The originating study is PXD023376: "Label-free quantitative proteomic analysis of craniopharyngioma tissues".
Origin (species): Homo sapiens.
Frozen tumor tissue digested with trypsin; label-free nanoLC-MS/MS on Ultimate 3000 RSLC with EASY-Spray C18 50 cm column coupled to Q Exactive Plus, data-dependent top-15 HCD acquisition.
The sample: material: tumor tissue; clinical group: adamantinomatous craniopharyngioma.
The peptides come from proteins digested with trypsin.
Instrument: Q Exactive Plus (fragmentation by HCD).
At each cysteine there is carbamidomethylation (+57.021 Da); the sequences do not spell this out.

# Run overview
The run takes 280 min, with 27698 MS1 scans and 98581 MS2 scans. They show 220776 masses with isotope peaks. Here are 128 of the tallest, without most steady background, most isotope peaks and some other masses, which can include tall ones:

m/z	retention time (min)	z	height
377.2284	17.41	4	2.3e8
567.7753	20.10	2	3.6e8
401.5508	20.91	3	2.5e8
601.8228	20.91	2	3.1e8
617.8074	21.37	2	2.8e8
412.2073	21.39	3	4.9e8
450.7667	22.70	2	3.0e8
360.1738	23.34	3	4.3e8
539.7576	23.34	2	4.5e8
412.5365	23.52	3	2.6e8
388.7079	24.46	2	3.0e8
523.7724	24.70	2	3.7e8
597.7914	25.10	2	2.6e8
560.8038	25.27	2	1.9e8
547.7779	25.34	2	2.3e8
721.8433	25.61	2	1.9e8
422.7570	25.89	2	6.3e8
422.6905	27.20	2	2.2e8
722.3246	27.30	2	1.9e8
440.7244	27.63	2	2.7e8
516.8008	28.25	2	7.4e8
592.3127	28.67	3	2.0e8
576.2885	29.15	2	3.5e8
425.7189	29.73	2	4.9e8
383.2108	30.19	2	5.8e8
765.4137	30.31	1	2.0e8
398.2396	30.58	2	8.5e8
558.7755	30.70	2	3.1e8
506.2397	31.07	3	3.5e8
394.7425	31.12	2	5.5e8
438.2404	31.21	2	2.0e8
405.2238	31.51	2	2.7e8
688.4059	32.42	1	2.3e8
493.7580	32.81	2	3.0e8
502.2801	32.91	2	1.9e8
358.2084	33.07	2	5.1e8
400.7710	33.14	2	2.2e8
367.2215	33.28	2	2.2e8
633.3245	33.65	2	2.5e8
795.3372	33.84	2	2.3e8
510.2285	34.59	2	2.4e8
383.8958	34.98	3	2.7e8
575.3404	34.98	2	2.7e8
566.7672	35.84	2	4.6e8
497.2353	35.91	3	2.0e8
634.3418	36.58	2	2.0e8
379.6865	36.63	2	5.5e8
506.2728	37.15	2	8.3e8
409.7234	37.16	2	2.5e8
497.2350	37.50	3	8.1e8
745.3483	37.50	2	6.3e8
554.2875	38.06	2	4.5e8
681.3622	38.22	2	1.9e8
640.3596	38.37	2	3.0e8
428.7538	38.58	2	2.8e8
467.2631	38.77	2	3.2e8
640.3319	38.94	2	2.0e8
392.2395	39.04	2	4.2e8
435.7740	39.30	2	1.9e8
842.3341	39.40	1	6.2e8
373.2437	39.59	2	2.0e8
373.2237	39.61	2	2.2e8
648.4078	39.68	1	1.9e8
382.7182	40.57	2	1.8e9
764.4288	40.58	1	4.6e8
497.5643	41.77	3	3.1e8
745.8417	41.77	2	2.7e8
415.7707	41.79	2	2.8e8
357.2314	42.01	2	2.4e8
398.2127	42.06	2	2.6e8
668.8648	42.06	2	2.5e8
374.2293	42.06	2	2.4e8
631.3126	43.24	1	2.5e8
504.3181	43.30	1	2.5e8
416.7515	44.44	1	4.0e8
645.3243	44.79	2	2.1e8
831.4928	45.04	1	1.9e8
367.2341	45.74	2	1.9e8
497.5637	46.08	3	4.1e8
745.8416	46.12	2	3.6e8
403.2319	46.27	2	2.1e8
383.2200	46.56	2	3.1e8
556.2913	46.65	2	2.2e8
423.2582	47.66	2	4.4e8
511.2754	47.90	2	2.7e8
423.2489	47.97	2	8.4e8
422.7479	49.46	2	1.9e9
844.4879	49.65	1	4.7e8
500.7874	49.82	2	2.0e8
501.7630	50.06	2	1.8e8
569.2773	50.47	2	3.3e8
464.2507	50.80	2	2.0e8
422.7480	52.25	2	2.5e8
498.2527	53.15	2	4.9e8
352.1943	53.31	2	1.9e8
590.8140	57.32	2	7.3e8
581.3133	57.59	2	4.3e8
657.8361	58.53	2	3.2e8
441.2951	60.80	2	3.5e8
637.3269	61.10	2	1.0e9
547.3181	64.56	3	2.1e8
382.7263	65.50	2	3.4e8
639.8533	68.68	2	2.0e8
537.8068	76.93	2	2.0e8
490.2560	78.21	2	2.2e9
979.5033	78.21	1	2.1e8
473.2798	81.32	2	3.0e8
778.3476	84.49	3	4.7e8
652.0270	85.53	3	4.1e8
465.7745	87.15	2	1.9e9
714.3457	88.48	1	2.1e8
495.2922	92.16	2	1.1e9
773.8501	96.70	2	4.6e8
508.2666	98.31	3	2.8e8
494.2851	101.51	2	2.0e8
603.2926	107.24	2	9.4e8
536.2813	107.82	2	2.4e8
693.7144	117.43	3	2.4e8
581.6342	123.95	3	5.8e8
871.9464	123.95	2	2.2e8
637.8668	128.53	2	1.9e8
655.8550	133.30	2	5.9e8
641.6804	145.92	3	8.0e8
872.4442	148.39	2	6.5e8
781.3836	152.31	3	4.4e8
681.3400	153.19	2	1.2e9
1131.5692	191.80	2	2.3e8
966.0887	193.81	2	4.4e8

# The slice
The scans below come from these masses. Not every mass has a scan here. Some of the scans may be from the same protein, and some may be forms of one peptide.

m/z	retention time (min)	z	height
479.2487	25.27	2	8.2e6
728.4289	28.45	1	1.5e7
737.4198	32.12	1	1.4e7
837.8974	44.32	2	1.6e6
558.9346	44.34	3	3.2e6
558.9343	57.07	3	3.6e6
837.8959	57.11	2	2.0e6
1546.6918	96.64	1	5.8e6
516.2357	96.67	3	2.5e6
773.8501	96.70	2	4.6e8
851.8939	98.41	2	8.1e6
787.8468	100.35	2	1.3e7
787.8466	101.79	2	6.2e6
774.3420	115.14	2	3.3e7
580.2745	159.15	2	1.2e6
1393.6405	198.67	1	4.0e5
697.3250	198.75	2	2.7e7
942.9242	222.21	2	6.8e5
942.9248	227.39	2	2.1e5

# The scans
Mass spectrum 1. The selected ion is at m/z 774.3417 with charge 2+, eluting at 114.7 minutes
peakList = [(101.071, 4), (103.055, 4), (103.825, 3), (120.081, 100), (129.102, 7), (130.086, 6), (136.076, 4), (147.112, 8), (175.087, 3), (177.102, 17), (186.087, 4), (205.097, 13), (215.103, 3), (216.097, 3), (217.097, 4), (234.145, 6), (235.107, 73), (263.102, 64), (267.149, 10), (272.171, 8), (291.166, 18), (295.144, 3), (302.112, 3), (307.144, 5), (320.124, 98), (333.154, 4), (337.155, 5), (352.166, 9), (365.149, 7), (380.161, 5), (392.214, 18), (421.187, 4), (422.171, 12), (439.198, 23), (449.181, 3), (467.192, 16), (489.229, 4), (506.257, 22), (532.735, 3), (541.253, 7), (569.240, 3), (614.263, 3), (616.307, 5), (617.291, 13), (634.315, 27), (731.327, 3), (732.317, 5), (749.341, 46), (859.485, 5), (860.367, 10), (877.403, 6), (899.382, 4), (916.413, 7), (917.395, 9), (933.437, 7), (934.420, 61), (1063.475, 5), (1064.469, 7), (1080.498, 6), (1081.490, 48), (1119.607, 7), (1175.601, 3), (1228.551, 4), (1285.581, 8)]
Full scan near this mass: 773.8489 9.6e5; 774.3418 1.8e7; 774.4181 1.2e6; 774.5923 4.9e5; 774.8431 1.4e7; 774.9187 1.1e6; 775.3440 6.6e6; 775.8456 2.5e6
Peak assignments:
* 101.071 = imm(Q)
* 120.081 = imm(F)
* 129.102 = y1-H2O
* 130.086 = y1-NH3
* 147.112 = y1
* 177.102 = FG-CO internal
* 186.087 = GQ internal
* 205.097 = FG internal
* 216.097 = NT internal
* 234.145 = y2
* 235.107 = a2
* 263.102 = b2
* 267.149 = FF-CO internal
* 291.166 = y3
* 295.144 = FF internal
* 302.112 = b3-H2O
* 320.124 = b3
* 333.154 = FGQ internal
* 352.166 = FGF internal
* 392.214 = y4
* 439.198 = a4
* 449.181 = b4-H2O
* 467.192 = b4
* 489.229 = y5-NH3
* 506.257 = y5
* 532.735 = y10-NH3++
* 541.253 = y10++
* 614.263 = b5
* 616.307 = y6-H2O
* 617.291 = y6-NH3
* 634.315 = y6
* 731.327 = y7-H2O
* 732.317 = y7-NH3
* 749.341 = y7
* 860.367 = y8-NH3
* 877.403 = y8
* 916.413 = y9-H2O
* 917.395 = y9-NH3
* 934.420 = y9
* 1063.475 = y10-H2O
* 1064.469 = y10-NH3
* 1081.490 = y10
* 1228.551 = y11
* 1285.581 = y12
Match: DFGFFGQN[Deamidated]QNTGSK (prob. 99%)

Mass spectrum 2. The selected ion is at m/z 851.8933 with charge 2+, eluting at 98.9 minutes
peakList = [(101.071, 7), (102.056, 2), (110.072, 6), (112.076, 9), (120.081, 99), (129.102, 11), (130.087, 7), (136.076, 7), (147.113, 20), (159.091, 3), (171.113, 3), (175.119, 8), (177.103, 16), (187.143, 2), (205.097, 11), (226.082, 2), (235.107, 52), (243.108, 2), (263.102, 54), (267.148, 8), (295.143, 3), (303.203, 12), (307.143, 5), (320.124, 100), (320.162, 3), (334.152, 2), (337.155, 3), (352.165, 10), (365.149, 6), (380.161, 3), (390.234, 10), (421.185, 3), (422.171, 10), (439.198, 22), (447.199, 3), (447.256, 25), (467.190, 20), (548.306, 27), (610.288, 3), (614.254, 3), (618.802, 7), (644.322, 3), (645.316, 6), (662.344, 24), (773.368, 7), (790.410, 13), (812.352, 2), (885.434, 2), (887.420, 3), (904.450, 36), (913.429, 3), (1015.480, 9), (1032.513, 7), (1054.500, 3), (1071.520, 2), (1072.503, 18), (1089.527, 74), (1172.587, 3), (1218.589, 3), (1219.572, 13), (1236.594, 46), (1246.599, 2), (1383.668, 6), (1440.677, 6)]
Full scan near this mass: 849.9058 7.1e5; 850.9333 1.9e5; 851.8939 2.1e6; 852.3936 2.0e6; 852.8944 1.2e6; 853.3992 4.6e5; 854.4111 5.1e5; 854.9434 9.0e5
Relative to scan 1, this peptide measures about 155.10 Da heavier. Shared peaks include scan 1's b2, b3, b4, b5 and y1. Shifted by that mass, divided by the ion's charge: scan 1's y7 to 904.450 (y8 here), y8 to 1032.513 (y9 here), y9 to 1089.527 (y10 here), y10 to 1236.594 (y11 here), y10++ to 618.802 (y11++ here).
Peak assignments:
* 101.071 = imm(Q)
* 120.081 = imm(F)
* 129.102 = y1-H2O
* 130.087 = y1-NH3
* 147.113 = y1
* 177.103 = FG-CO internal
* 205.097 = FG internal
* 235.107 = a2
* 243.108 = QN internal
* 263.102 = b2
* 267.148 = FF-CO internal
* 295.143 = FF internal
* 303.203 = y2
* 320.124 = b3
* 352.165 = FGF internal
* 390.234 = y3
* 439.198 = a4
* 447.199 = FGQN internal
* 447.256 = y4
* 467.190 = b4
* 548.306 = y5
* 610.288 = y11-NH3++
* 614.254 = b5
* 618.802 = y11++
* 645.316 = y6-NH3
* 662.344 = y6
* 790.410 = y7
* 887.420 = y8-NH3
* 904.450 = y8
* 1015.480 = y9-NH3
* 1032.513 = y9
* 1071.520 = y10-H2O
* 1072.503 = y10-NH3
* 1089.527 = y10
* 1218.589 = y11-H2O
* 1219.572 = y11-NH3
* 1236.594 = y11
* 1383.668 = y12
* 1440.677 = y13
Match: DFGFFGQNQNTGSK[Formyl]K (prob. 80%); or DFGFFGQNQNTGS[Formyl]KK (prob. 5%)

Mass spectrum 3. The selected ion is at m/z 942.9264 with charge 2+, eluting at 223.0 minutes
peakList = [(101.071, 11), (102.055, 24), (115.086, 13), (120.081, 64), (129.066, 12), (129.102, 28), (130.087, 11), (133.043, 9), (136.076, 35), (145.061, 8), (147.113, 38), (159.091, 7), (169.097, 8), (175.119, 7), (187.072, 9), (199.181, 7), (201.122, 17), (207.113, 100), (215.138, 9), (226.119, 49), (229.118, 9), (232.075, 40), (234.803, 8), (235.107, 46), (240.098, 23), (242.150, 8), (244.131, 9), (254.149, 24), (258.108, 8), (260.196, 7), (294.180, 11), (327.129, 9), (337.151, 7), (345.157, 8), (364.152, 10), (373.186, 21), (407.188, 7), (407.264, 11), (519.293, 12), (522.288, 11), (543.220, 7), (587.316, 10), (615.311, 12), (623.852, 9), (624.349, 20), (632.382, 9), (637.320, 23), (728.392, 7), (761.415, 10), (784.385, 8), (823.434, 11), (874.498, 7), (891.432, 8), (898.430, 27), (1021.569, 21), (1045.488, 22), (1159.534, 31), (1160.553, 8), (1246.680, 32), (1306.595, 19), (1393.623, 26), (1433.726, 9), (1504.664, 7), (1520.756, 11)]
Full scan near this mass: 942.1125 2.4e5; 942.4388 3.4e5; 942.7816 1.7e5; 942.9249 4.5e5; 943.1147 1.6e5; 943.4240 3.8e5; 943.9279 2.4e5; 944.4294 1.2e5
Peak assignments:
* 101.071 = imm(Q)
* 102.055 = imm(E)
* 120.081 = imm(F)
* 129.102 = y1-H2O
* 130.087 = y1-NH3
* 147.113 = y1
* 201.122 = DL-CO internal
* 207.113 = a2
* 229.118 = DL internal
* 235.107 = b2
* 240.098 = EQ-H2O internal
* 258.108 = EQ internal
* 294.180 = y2
* 364.152 = b3
* 407.264 = y3
* 522.288 = y4
* 637.320 = y5
* 784.385 = y6
* 898.430 = y7
* 1045.488 = y8
* 1159.534 = y9
* 1306.595 = y10
* 1393.623 = y11
* 1504.664 = y12-NH3
Match: SFEQSFNFNFDDLFK (prob. 99%)

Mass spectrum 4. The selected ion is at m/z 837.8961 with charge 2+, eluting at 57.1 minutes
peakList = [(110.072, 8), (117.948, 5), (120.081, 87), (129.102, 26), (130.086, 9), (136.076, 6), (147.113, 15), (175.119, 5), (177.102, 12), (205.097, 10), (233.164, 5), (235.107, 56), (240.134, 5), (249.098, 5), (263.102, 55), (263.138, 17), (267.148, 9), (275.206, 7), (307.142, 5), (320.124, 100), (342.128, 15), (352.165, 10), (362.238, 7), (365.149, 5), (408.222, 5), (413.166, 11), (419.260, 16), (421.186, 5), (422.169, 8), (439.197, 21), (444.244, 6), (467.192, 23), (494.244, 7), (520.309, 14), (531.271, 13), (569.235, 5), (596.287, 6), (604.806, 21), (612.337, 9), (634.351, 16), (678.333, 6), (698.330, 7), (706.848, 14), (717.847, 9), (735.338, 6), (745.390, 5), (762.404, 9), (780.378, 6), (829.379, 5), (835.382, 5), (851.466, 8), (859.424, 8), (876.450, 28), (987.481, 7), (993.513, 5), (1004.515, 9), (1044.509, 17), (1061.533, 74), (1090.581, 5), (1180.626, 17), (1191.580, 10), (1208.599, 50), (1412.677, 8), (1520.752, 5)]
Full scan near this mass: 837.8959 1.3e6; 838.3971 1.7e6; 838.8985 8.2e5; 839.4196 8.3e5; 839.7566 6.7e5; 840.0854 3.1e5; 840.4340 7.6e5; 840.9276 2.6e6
Relative to scan 1, this peptide measures about 127.11 Da heavier. Recurring here: scan 1's b2, b3, b4 and y1. Shifted by that mass, divided by the ion's charge: that scan's y7 to 876.450 (y8 here), y8 to 1004.515 (y9 here), y9 to 1061.533 (y10 here), y10 to 1208.599 (y11 here), y10++ to 604.806 (y11++ here).
Peak assignments:
* 120.081 = imm(F)
* 129.102 = y1-H2O
* 130.086 = y1-NH3
* 147.113 = y1
* 177.102 = FG-CO internal
* 205.097 = FG internal
* 235.107 = a2
* 263.102 = b2
* 275.206 = y2
* 320.124 = b3
* 352.165 = FGF internal
* 362.238 = y3
* 419.260 = y4
* 439.197 = a4
* 467.192 = b4
* 494.244 = y9-NH3++
* 520.309 = y5
* 531.271 = y10++
* 596.287 = y11-NH3++
* 604.806 = y11++
* 634.351 = y6
* 678.333 = y12++
* 698.330 = y13-NH3++
* 706.848 = y13++
* 745.390 = y7-NH3
* 762.404 = y7
* 780.378 = y14++
* 829.379 = precursor-NH3++
* 859.424 = y8-NH3
* 876.450 = y8
* 987.481 = y9-NH3
* 1004.515 = y9
* 1044.509 = y10-NH3
* 1061.533 = y10
* 1191.580 = y11-NH3
* 1208.599 = y11
* 1412.677 = y13
Match: DFGFFGQNQNTGSKK (prob. 99%)

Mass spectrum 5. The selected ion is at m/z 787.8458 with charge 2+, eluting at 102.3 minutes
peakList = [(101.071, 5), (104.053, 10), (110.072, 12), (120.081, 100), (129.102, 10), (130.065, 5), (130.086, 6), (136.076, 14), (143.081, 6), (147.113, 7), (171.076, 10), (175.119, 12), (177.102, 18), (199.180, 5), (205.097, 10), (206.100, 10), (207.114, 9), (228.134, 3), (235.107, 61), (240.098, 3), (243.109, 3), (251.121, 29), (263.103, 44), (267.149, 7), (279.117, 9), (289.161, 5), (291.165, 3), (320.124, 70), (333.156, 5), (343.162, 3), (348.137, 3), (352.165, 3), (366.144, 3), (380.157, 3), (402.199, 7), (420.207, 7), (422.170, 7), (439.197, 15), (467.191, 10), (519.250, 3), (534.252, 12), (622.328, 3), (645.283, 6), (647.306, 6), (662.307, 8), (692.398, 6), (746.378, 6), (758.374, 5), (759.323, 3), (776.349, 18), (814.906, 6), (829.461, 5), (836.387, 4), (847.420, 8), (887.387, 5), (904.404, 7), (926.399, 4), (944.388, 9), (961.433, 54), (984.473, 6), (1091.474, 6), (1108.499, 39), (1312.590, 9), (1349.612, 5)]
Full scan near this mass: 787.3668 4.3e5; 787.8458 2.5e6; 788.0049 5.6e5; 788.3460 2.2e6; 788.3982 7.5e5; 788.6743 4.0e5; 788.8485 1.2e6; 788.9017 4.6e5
Against scan 1, the neutral mass is about 27.01 Da heavier. Shared peaks include scan 1's b2, b3, b4, y1 and y3. Shifted by that mass: scan 1's y7 to 776.349, y8 to 904.404, y9 to 961.433, y10 to 1108.499, y12 to 1312.590.
Peak assignments:
* 101.071 = imm(Q)
* 120.081 = imm(F)
* 129.102 = y1-H2O
* 130.086 = y1-NH3
* 147.113 = y1
* 177.102 = FG-CO internal
* 205.097 = FG internal
* 235.107 = a2
* 243.109 = QN internal
* 263.103 = b2
* 291.165 = y3
* 320.124 = b3
* 333.156 = FGQ internal
* 352.165 = FGF internal
* 402.199 = y4-H2O
* 420.207 = y4
* 439.197 = a4
* 467.191 = b4
* 534.252 = y5
* 645.283 = y6-NH3
* 662.307 = y6
* 759.323 = y7-NH3
* 776.349 = y7
* 887.387 = y8-NH3
* 904.404 = y8
* 961.433 = y9
* 1091.474 = y10-NH3
* 1108.499 = y10
* 1312.590 = y12
Match: DFGFFGQNQNT[Formyl]GSK (prob. 80%); or DFGFFGQNQNTGS[Formyl]K (prob. 10%)

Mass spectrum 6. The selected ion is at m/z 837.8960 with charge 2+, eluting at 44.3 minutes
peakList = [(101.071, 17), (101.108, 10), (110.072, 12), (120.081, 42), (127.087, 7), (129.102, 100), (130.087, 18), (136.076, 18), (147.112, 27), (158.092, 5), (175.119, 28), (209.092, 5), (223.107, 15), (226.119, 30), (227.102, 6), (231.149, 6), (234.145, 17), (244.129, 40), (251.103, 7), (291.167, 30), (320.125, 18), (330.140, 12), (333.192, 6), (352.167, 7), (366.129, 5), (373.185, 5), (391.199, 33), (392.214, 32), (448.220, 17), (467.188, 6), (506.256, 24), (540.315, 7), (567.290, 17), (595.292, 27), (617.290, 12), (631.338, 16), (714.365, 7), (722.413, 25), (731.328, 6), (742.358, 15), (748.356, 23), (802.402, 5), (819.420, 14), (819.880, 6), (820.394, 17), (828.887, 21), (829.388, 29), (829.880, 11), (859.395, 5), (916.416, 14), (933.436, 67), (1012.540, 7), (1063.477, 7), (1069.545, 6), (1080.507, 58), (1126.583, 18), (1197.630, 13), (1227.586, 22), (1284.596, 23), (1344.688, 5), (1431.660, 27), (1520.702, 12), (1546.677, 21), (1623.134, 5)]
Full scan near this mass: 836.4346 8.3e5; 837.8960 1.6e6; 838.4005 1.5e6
Compared with scan 1, the neutral mass is about 127.11 Da heavier. The peaks in common include scan 1's y1, y2, y3, y4 and y5.
Peak assignments:
* 101.071 = imm(Q)
* 101.108 = a1
* 120.081 = imm(F)
* 129.102 = y1-H2O
* 130.087 = y1-NH3
* 147.112 = y1
* 226.119 = b2-H2O
* 227.102 = b2-NH3
* 234.145 = y2
* 244.129 = b2
* 291.167 = y3
* 320.125 = DFG internal
* 352.167 = FGF internal
* 373.185 = b3-H2O
* 391.199 = b3
* 392.214 = y4
* 448.220 = b4
* 506.256 = y5
* 567.290 = a5
* 595.292 = b5
* 617.290 = y6-NH3
* 714.365 = a6
* 731.328 = y7-NH3
* 742.358 = b6
* 748.356 = y7
* 828.887 = precursor-H2O++
* 829.388 = precursor-NH3++
* 859.395 = y8-NH3
* 916.416 = y9-NH3
* 933.436 = y9
* 1063.477 = y10-NH3
* 1080.507 = y10
* 1227.586 = y11
* 1284.596 = y12
* 1431.660 = y13
* 1546.677 = y14
Match: KDFGFFGQNQNTGSK (prob. 99%)

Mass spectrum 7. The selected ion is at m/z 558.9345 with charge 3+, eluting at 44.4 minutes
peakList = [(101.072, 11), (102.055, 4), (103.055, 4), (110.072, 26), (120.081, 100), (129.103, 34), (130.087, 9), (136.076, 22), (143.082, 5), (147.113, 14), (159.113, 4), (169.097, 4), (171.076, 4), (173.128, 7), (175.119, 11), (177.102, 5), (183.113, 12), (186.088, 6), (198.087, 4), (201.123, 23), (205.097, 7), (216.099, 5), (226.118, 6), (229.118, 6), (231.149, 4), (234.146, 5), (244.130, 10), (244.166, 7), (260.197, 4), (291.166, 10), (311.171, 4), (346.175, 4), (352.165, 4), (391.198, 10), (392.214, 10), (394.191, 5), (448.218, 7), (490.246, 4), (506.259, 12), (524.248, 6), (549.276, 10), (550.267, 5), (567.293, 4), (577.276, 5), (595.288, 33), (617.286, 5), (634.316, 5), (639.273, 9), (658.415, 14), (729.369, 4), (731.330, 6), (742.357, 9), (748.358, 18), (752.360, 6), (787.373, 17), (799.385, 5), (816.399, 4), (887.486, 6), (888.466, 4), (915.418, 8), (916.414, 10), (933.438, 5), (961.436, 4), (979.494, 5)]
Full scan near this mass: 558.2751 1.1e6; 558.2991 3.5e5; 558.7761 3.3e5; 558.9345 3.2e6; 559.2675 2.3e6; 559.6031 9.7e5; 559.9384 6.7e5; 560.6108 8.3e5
Same neutral mass as scan 6, in a different charge state and at about the same time. Shared peaks include scan 6's b6, y1, y2, y3, y4, y5, y7 and y9.
Peak assignments:
* 101.072 = imm(Q)
* 120.081 = imm(F)
* 129.103 = y1-H2O
* 130.087 = y1-NH3
* 147.113 = y1
* 177.102 = FG-CO internal
* 186.088 = GQ internal
* 205.097 = FG internal
* 216.099 = b4-NH3++
* 226.118 = b2-H2O
* 234.146 = y2
* 244.130 = b2
* 291.166 = y3
* 352.165 = FGF internal
* 391.198 = b3
* 392.214 = y4
* 448.218 = b4
* 506.259 = y5
* 567.293 = a5
* 577.276 = b5-H2O
* 595.288 = b5
* 617.286 = y6-NH3
* 634.316 = y6
* 731.330 = y7-NH3
* 742.357 = b6
* 748.358 = y7
* 799.385 = b7
* 916.414 = y9-NH3
* 933.438 = y9
Match: KDFGFFGQNQNTGSK (prob. 99%)

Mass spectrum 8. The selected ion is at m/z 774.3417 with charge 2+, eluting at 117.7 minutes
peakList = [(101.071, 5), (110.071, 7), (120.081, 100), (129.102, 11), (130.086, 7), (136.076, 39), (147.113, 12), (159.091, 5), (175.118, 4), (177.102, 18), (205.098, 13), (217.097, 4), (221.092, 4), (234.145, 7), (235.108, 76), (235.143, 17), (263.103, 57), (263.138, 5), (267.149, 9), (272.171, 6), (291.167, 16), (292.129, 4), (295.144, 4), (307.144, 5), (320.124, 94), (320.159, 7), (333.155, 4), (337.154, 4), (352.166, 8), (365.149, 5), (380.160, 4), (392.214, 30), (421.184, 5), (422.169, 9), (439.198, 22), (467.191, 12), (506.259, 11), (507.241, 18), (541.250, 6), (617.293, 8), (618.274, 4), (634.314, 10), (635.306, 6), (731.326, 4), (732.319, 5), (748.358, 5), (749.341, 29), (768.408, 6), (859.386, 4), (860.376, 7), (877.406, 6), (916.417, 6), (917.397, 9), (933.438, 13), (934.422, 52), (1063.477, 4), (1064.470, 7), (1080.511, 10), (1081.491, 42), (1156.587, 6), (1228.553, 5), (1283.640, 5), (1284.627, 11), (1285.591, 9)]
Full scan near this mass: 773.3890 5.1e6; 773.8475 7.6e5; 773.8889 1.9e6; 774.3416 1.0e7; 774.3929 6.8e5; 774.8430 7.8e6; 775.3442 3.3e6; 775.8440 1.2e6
The same precursor as scan 1, but 3 min later. A modification may sit on another residue here, which would move the fragments between the two sites. Recurring here: scan 1's y4, y7, y8, y9, y10, y10++, y11 and y12.
Peak assignments:
* 101.071 = imm(Q)
* 120.081 = imm(F)
* 129.102 = y1-H2O
* 130.086 = y1-NH3
* 147.113 = y1
* 177.102 = FG-CO internal
* 205.098 = FG internal
* 234.145 = y2
* 235.108 = a2
* 263.103 = b2
* 267.149 = FF-CO internal
* 291.167 = y3
* 292.129 = a3
* 295.144 = FF internal
* 320.124 = b3
* 333.155 = FGQ internal
* 352.166 = FGF internal
* 392.214 = y4
* 439.198 = a4
* 467.191 = b4
* 507.241 = y5
* 541.250 = y10++
* 617.293 = y6-H2O
* 618.274 = y6-NH3
* 635.306 = y6
* 731.326 = y7-H2O
* 732.319 = y7-NH3
* 749.341 = y7
* 859.386 = y8-H2O
* 860.376 = y8-NH3
* 877.406 = y8
* 916.417 = y9-H2O
* 917.397 = y9-NH3
* 934.422 = y9
* 1063.477 = y10-H2O
* 1064.470 = y10-NH3
* 1081.491 = y10
* 1228.553 = y11
* 1285.591 = y12
Match: DFGFFGQNQN[Deamidated]TGSK (prob. 90%); or DFGFFGQN[Deamidated]QNTGSK (prob. 5%)

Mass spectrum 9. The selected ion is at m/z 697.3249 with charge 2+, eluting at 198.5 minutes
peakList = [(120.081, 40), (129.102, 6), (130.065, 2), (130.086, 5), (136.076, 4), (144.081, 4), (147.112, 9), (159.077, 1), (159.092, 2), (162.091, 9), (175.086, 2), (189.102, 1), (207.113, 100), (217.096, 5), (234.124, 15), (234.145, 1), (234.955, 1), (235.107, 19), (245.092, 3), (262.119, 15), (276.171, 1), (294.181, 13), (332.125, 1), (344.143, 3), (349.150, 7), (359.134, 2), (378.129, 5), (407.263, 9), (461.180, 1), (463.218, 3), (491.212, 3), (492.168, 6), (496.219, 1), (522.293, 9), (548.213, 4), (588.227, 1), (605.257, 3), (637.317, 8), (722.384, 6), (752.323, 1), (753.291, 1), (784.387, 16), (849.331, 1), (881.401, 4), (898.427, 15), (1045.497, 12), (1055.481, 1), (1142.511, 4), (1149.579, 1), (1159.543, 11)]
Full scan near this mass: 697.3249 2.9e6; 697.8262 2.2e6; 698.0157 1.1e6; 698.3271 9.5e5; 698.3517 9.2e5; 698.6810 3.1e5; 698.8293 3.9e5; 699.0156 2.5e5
Compared with scan 3, this peptide measures about 491.20 Da lighter. Shared peaks include scan 3's y2, y3, y4, y5, y6, y7, y8 and y9.
Peak assignments:
* 120.081 = imm(F)
* 129.102 = y1-H2O
* 130.086 = y1-NH3
* 147.112 = y1
* 207.113 = a2
* 217.096 = b2-H2O
* 234.124 = FN-CO internal
* 235.107 = b2
* 262.119 = FN internal
* 276.171 = y2-H2O
* 294.181 = y2
* 332.125 = b3-NH3
* 344.143 = DDL internal
* 349.150 = b3
* 378.129 = FDD internal
* 407.263 = y3
* 491.212 = FDDL internal
* 492.168 = NFDD internal
* 496.219 = b4
* 522.293 = y4
* 637.317 = y5
* 784.387 = y6
* 881.401 = y7-NH3
* 898.427 = y7
* 1045.497 = y8
* 1142.511 = y9-NH3
* 1159.543 = y9
Match: SFNFNFDDLFK (prob. 99%)

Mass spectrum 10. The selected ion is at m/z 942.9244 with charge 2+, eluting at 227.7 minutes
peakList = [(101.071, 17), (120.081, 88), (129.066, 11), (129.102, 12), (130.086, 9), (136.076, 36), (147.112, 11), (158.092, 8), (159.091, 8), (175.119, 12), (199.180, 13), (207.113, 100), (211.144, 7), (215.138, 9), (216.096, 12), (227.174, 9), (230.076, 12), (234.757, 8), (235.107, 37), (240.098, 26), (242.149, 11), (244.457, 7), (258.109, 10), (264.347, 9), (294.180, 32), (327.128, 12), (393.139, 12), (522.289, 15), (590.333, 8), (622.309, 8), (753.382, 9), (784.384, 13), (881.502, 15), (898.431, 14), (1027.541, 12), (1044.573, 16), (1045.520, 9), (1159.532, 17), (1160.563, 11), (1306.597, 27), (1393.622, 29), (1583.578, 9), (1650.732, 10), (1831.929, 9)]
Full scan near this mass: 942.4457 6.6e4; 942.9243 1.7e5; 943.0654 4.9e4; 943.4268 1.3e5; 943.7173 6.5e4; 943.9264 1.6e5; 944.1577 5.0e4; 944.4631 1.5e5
The same precursor as scan 3, but 5 min later. Recurring here: scan 3's y1, y2, y4, y6, y7, y9, y10 and y11.
Peak assignments:
* 101.071 = imm(Q)
* 120.081 = imm(F)
* 129.102 = y1-H2O
* 130.086 = y1-NH3
* 147.112 = y1
* 207.113 = a2
* 216.096 = QS internal
* 235.107 = b2
* 240.098 = EQ-H2O internal
* 258.109 = EQ internal
* 294.180 = y2
* 522.289 = y4
* 784.384 = y6
* 898.431 = y7
* 1159.532 = y9
* 1306.597 = y10
* 1393.622 = y11
* 1650.732 = y13
Match: SFEQSFNFNFDDLFK (prob. 99%)

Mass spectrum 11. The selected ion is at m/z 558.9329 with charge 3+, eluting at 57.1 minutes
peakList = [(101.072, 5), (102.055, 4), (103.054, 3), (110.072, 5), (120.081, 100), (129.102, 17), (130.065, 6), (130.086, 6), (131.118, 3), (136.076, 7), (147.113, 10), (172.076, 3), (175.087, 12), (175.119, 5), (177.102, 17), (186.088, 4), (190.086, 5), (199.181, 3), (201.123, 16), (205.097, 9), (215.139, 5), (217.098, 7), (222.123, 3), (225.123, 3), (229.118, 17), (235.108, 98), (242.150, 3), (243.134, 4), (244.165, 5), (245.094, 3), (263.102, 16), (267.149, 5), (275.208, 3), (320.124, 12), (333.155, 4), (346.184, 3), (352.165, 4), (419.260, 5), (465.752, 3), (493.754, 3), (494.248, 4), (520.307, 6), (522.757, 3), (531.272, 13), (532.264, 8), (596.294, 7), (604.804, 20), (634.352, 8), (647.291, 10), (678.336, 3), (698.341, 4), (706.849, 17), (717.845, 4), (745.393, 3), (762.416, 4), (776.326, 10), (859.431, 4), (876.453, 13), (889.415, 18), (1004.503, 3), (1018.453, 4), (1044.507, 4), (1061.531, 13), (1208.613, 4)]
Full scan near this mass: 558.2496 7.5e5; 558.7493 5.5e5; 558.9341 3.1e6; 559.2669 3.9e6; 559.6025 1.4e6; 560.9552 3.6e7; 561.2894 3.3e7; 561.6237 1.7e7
Same neutral mass as scan 4, at another charge and at about the same time. Recurring here: scan 4's y8, y9, y10, y10++, y11, y11++, y12++ and y13++.
Peak assignments:
* 101.072 = imm(Q)
* 120.081 = imm(F)
* 129.102 = y1-H2O
* 130.086 = y1-NH3
* 147.113 = y1
* 177.102 = FG-CO internal
* 186.088 = GQ internal
* 205.097 = FG internal
* 235.108 = a2
* 245.094 = b2-H2O
* 263.102 = b2
* 275.208 = y2
* 320.124 = b3
* 333.155 = FGQ internal
* 352.165 = FGF internal
* 419.260 = y4
* 493.754 = y9-H2O++
* 494.248 = y9-NH3++
* 520.307 = y5
* 522.757 = y10-NH3++
* 531.272 = y10++
* 596.294 = y11-NH3++
* 604.804 = y11++
* 634.352 = y6
* 678.336 = y12++
* 698.341 = y13-NH3++
* 706.849 = y13++
* 745.393 = y7-NH3
* 762.416 = y7
* 859.431 = y8-NH3
* 876.453 = y8
* 1004.503 = y9
* 1044.507 = y10-NH3
* 1061.531 = y10
* 1208.613 = y11
Match: DFGFFGQNQNTGSKK (prob. 99%)

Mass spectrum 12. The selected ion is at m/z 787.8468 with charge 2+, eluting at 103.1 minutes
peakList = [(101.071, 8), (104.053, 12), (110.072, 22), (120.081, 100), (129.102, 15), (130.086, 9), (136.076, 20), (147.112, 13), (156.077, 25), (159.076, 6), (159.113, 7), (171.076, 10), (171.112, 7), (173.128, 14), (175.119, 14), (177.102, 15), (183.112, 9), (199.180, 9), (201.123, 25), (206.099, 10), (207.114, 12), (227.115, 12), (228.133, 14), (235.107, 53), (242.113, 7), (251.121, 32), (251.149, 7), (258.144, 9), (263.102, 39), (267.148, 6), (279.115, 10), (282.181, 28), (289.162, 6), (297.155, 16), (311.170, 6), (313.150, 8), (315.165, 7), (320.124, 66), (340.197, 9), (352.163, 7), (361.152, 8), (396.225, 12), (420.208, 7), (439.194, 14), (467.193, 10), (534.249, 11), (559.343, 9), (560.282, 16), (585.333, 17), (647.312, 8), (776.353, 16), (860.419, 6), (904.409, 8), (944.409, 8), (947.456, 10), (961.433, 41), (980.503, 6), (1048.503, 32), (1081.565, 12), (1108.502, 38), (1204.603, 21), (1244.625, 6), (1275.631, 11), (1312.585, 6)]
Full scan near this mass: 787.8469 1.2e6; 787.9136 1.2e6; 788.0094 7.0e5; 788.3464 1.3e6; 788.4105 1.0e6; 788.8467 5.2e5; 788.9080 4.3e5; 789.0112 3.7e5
Relative to scan 1, this peptide measures about 27.01 Da heavier. The peaks in common include that scan's b2, b3, b4 and y1. Moved by the same mass: that scan's y7 to 776.353, y8 to 904.409, y9 to 961.433, y10 to 1108.502, y12 to 1312.585.
Peak assignments:
* 101.071 = imm(Q)
* 120.081 = imm(F)
* 129.102 = y1-H2O
* 130.086 = y1-NH3
* 147.112 = y1
* 159.076 = TG internal
* 235.107 = a2
* 263.102 = b2
* 320.124 = b3
* 352.163 = FGF internal
* 420.208 = y4
* 439.194 = a4
* 467.193 = b4
* 534.249 = y5
* 776.353 = y7
* 904.409 = y8
* 944.409 = y9-NH3
* 961.433 = y9
* 1108.502 = y10
* 1312.585 = y12
Match: DFGFFGQNQNTGS[Formyl]K (prob. 60%); or DFGFFGQNQNT[Formyl]GSK (prob. 30%)

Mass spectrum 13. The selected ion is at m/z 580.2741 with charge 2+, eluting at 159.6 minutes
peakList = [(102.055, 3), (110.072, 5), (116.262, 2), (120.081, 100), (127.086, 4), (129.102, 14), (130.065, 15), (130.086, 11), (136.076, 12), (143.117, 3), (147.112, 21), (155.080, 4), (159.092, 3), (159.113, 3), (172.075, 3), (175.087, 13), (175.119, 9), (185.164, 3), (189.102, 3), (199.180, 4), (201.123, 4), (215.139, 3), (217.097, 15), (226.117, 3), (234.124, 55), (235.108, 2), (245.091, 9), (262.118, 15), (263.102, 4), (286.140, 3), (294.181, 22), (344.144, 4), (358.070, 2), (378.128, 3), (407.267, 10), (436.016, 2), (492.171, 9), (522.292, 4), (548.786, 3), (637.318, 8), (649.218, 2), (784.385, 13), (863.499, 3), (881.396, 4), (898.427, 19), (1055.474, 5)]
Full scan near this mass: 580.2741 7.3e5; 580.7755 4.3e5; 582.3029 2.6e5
Relative to scan 9, this peptide measures about 234.10 Da lighter. The peaks in common include scan 9's y1, y2, y3, y4, y5, y6 and y7. Shifted by that mass: scan 9's b4 to 262.118 (b2 here).
Peak assignments:
* 120.081 = imm(F)
* 129.102 = y1-H2O
* 130.086 = y1-NH3
* 147.112 = y1
* 234.124 = a2
* 235.108 = FD-CO internal
* 245.091 = b2-NH3
* 262.118 = b2
* 263.102 = FD internal
* 294.181 = y2
* 344.144 = DDL internal
* 378.128 = FDD internal
* 407.267 = y3
* 492.171 = NFDD internal
* 522.292 = y4
* 637.318 = y5
* 784.385 = y6
* 881.396 = y7-NH3
* 898.427 = y7
Match: NFNFDDLFK (prob. 99%)

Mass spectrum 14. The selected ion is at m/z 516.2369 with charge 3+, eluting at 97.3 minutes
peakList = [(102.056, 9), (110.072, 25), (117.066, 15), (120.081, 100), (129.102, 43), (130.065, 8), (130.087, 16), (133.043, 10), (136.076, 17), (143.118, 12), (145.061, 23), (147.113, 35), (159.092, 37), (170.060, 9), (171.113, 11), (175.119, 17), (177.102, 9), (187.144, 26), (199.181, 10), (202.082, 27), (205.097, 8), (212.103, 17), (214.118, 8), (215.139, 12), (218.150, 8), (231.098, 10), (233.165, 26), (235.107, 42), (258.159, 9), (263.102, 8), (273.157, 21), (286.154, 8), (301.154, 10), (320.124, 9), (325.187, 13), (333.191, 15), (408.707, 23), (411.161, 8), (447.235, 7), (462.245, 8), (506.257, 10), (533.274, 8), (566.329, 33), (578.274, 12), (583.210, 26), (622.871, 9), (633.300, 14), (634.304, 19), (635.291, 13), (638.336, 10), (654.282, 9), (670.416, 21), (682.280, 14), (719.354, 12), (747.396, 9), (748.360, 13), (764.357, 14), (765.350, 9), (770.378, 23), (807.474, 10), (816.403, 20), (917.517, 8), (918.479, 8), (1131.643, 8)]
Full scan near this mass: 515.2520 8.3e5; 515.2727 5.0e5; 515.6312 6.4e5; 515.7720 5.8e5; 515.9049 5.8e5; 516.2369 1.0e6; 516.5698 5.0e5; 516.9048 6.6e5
Compared with scan 1, the neutral mass is about 0.98 Da lighter. Shared peaks include scan 1's b2, b3, y1 and y5. Moved by the same mass: scan 1's y7 to 748.360.
Peak assignments:
* 120.081 = imm(F)
* 129.102 = y1-H2O
* 130.087 = y1-NH3
* 147.113 = y1
* 235.107 = a2
* 263.102 = b2
* 273.157 = y3-H2O
* 320.124 = b3
* 506.257 = y5
* 748.360 = y7
Match: DFGFFGQNQNTGSK (prob. 90%)

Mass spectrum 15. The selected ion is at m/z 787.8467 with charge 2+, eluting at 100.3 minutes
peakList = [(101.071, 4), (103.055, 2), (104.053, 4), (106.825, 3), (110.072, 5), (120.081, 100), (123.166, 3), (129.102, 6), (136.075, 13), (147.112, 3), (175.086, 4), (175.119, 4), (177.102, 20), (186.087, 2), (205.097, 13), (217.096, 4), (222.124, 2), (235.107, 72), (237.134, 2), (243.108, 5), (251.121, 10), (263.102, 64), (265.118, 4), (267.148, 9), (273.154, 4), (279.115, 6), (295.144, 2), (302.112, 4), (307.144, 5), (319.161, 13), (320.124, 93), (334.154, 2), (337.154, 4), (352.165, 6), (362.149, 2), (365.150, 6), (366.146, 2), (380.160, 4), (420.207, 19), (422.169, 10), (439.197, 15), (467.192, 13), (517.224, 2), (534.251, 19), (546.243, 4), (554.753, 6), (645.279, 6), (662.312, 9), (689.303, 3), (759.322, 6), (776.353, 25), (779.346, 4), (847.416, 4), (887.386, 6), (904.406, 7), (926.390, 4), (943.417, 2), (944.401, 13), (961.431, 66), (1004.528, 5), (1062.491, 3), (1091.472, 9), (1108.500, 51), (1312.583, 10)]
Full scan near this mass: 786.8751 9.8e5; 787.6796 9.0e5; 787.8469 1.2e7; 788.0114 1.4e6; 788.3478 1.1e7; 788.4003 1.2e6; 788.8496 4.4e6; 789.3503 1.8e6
Relative to scan 14, the neutral mass is about 27.99 Da heavier. Recurring here: scan 14's b2, b3 and y1. Shifted by that mass: that scan's y5 to 534.251, y7 to 776.353.
Peak assignments:
* 101.071 = imm(Q)
* 120.081 = imm(F)
* 129.102 = y1-H2O
* 147.112 = y1
* 177.102 = FG-CO internal
* 186.087 = GQ internal
* 205.097 = FG internal
* 235.107 = a2
* 243.108 = QN internal
* 263.102 = b2
* 267.148 = FF-CO internal
* 295.144 = FF internal
* 302.112 = b3-H2O
* 319.161 = y3
* 320.124 = b3
* 352.165 = FGF internal
* 420.207 = y4
* 439.197 = a4
* 467.192 = b4
* 517.224 = y5-NH3
* 534.251 = y5
* 546.243 = y10-NH3++
* 554.753 = y10++
* 645.279 = y6-NH3
* 662.312 = y6
* 759.322 = y7-NH3
* 776.353 = y7
* 887.386 = y8-NH3
* 904.406 = y8
* 943.417 = y9-H2O
* 944.401 = y9-NH3
* 961.431 = y9
* 1091.472 = y10-NH3
* 1108.500 = y10
* 1312.583 = y12
Match: DFGFFGQNQNTGS[Formyl]K (prob. 85%)

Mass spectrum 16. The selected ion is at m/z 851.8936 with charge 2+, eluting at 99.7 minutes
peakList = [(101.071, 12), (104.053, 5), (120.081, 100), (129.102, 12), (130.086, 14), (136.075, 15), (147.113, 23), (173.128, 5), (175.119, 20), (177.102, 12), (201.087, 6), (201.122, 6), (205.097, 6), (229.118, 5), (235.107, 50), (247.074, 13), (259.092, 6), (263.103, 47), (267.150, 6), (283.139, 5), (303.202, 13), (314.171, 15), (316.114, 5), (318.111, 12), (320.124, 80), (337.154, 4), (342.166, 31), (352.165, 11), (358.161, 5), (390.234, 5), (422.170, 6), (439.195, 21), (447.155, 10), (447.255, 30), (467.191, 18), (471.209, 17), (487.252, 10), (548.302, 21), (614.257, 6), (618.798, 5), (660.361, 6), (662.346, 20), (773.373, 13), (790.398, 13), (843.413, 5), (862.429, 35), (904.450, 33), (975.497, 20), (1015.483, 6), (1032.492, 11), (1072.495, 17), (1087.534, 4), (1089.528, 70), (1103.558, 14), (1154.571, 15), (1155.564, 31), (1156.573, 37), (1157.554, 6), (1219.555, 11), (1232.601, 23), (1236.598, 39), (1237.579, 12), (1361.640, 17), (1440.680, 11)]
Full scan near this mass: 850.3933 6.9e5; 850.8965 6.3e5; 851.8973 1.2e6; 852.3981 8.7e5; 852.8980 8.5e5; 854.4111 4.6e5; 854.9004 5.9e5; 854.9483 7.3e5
Against scan 4, this peptide measures about 27.99 Da heavier. Shared peaks include that scan's b2, b3, b4 and y1. Moved by the same mass: scan 4's y2 to 303.202, y3 to 390.234, y4 to 447.255, y5 to 548.302, y6 to 662.346.
Peak assignments:
* 101.071 = imm(Q)
* 120.081 = imm(F)
* 129.102 = y1-H2O
* 130.086 = y1-NH3
* 147.113 = y1
* 177.102 = FG-CO internal
* 205.097 = FG internal
* 235.107 = a2
* 263.103 = b2
* 303.202 = y2
* 320.124 = b3
* 352.165 = FGF internal
* 390.234 = y3
* 439.195 = a4
* 447.255 = y4
* 467.191 = b4
* 548.302 = y5
* 614.257 = b5
* 618.798 = y11++
* 662.346 = y6
* 773.373 = y7-NH3
* 790.398 = y7
* 904.450 = y8
* 1015.483 = y9-NH3
* 1072.495 = y10-NH3
* 1089.528 = y10
* 1219.555 = y11-NH3
* 1236.598 = y11
* 1440.680 = y13
Match: DFGFFGQNQNTGSK[Formyl]K (prob. 70%); or DFGFFGQNQNTGS[Formyl]KK (prob. 15%)

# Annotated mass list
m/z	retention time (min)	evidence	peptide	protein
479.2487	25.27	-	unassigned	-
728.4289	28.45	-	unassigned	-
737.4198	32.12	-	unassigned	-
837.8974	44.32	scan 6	KDFGFFGQNQNTGSK	DNAJB9
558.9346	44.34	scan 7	KDFGFFGQNQNTGSK	DNAJB9
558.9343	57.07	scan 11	DFGFFGQNQNTGSKK	DNAJB9
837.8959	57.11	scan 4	DFGFFGQNQNTGSKK	DNAJB9
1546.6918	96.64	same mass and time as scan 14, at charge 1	DFGFFGQNQNTGSK	DNAJB9
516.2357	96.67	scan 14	DFGFFGQNQNTGSK	DNAJB9
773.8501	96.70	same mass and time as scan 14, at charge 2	DFGFFGQNQNTGSK	DNAJB9
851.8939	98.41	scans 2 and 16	DFGFFGQNQNTGSK[Formyl]K (site uncertain)	DNAJB9
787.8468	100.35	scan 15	DFGFFGQNQNTGS[Formyl]K	DNAJB9
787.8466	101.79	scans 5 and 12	DFGFFGQNQNT[Formyl]GSK (site uncertain)	DNAJB9
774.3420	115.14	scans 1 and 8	DFGFFGQN[Deamidated]QNTGSK	DNAJB9
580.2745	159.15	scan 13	NFNFDDLFK	DNAJB9
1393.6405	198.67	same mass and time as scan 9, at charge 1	SFNFNFDDLFK	DNAJB9
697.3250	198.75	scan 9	SFNFNFDDLFK	DNAJB9
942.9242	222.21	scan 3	SFEQSFNFNFDDLFK	DNAJB9
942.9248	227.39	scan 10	SFEQSFNFNFDDLFK	DNAJB9

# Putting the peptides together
- Scans 1, 2, 3, 4, 5, 6, 7, 8, 9, 10, 11, 12, 13, 14, 15 and 16: 6 peptides of DnaJ homolog subfamily B member 9 (DNAJB9, Q9UBS3). These scans cover residues 106-135 of its 223 residues.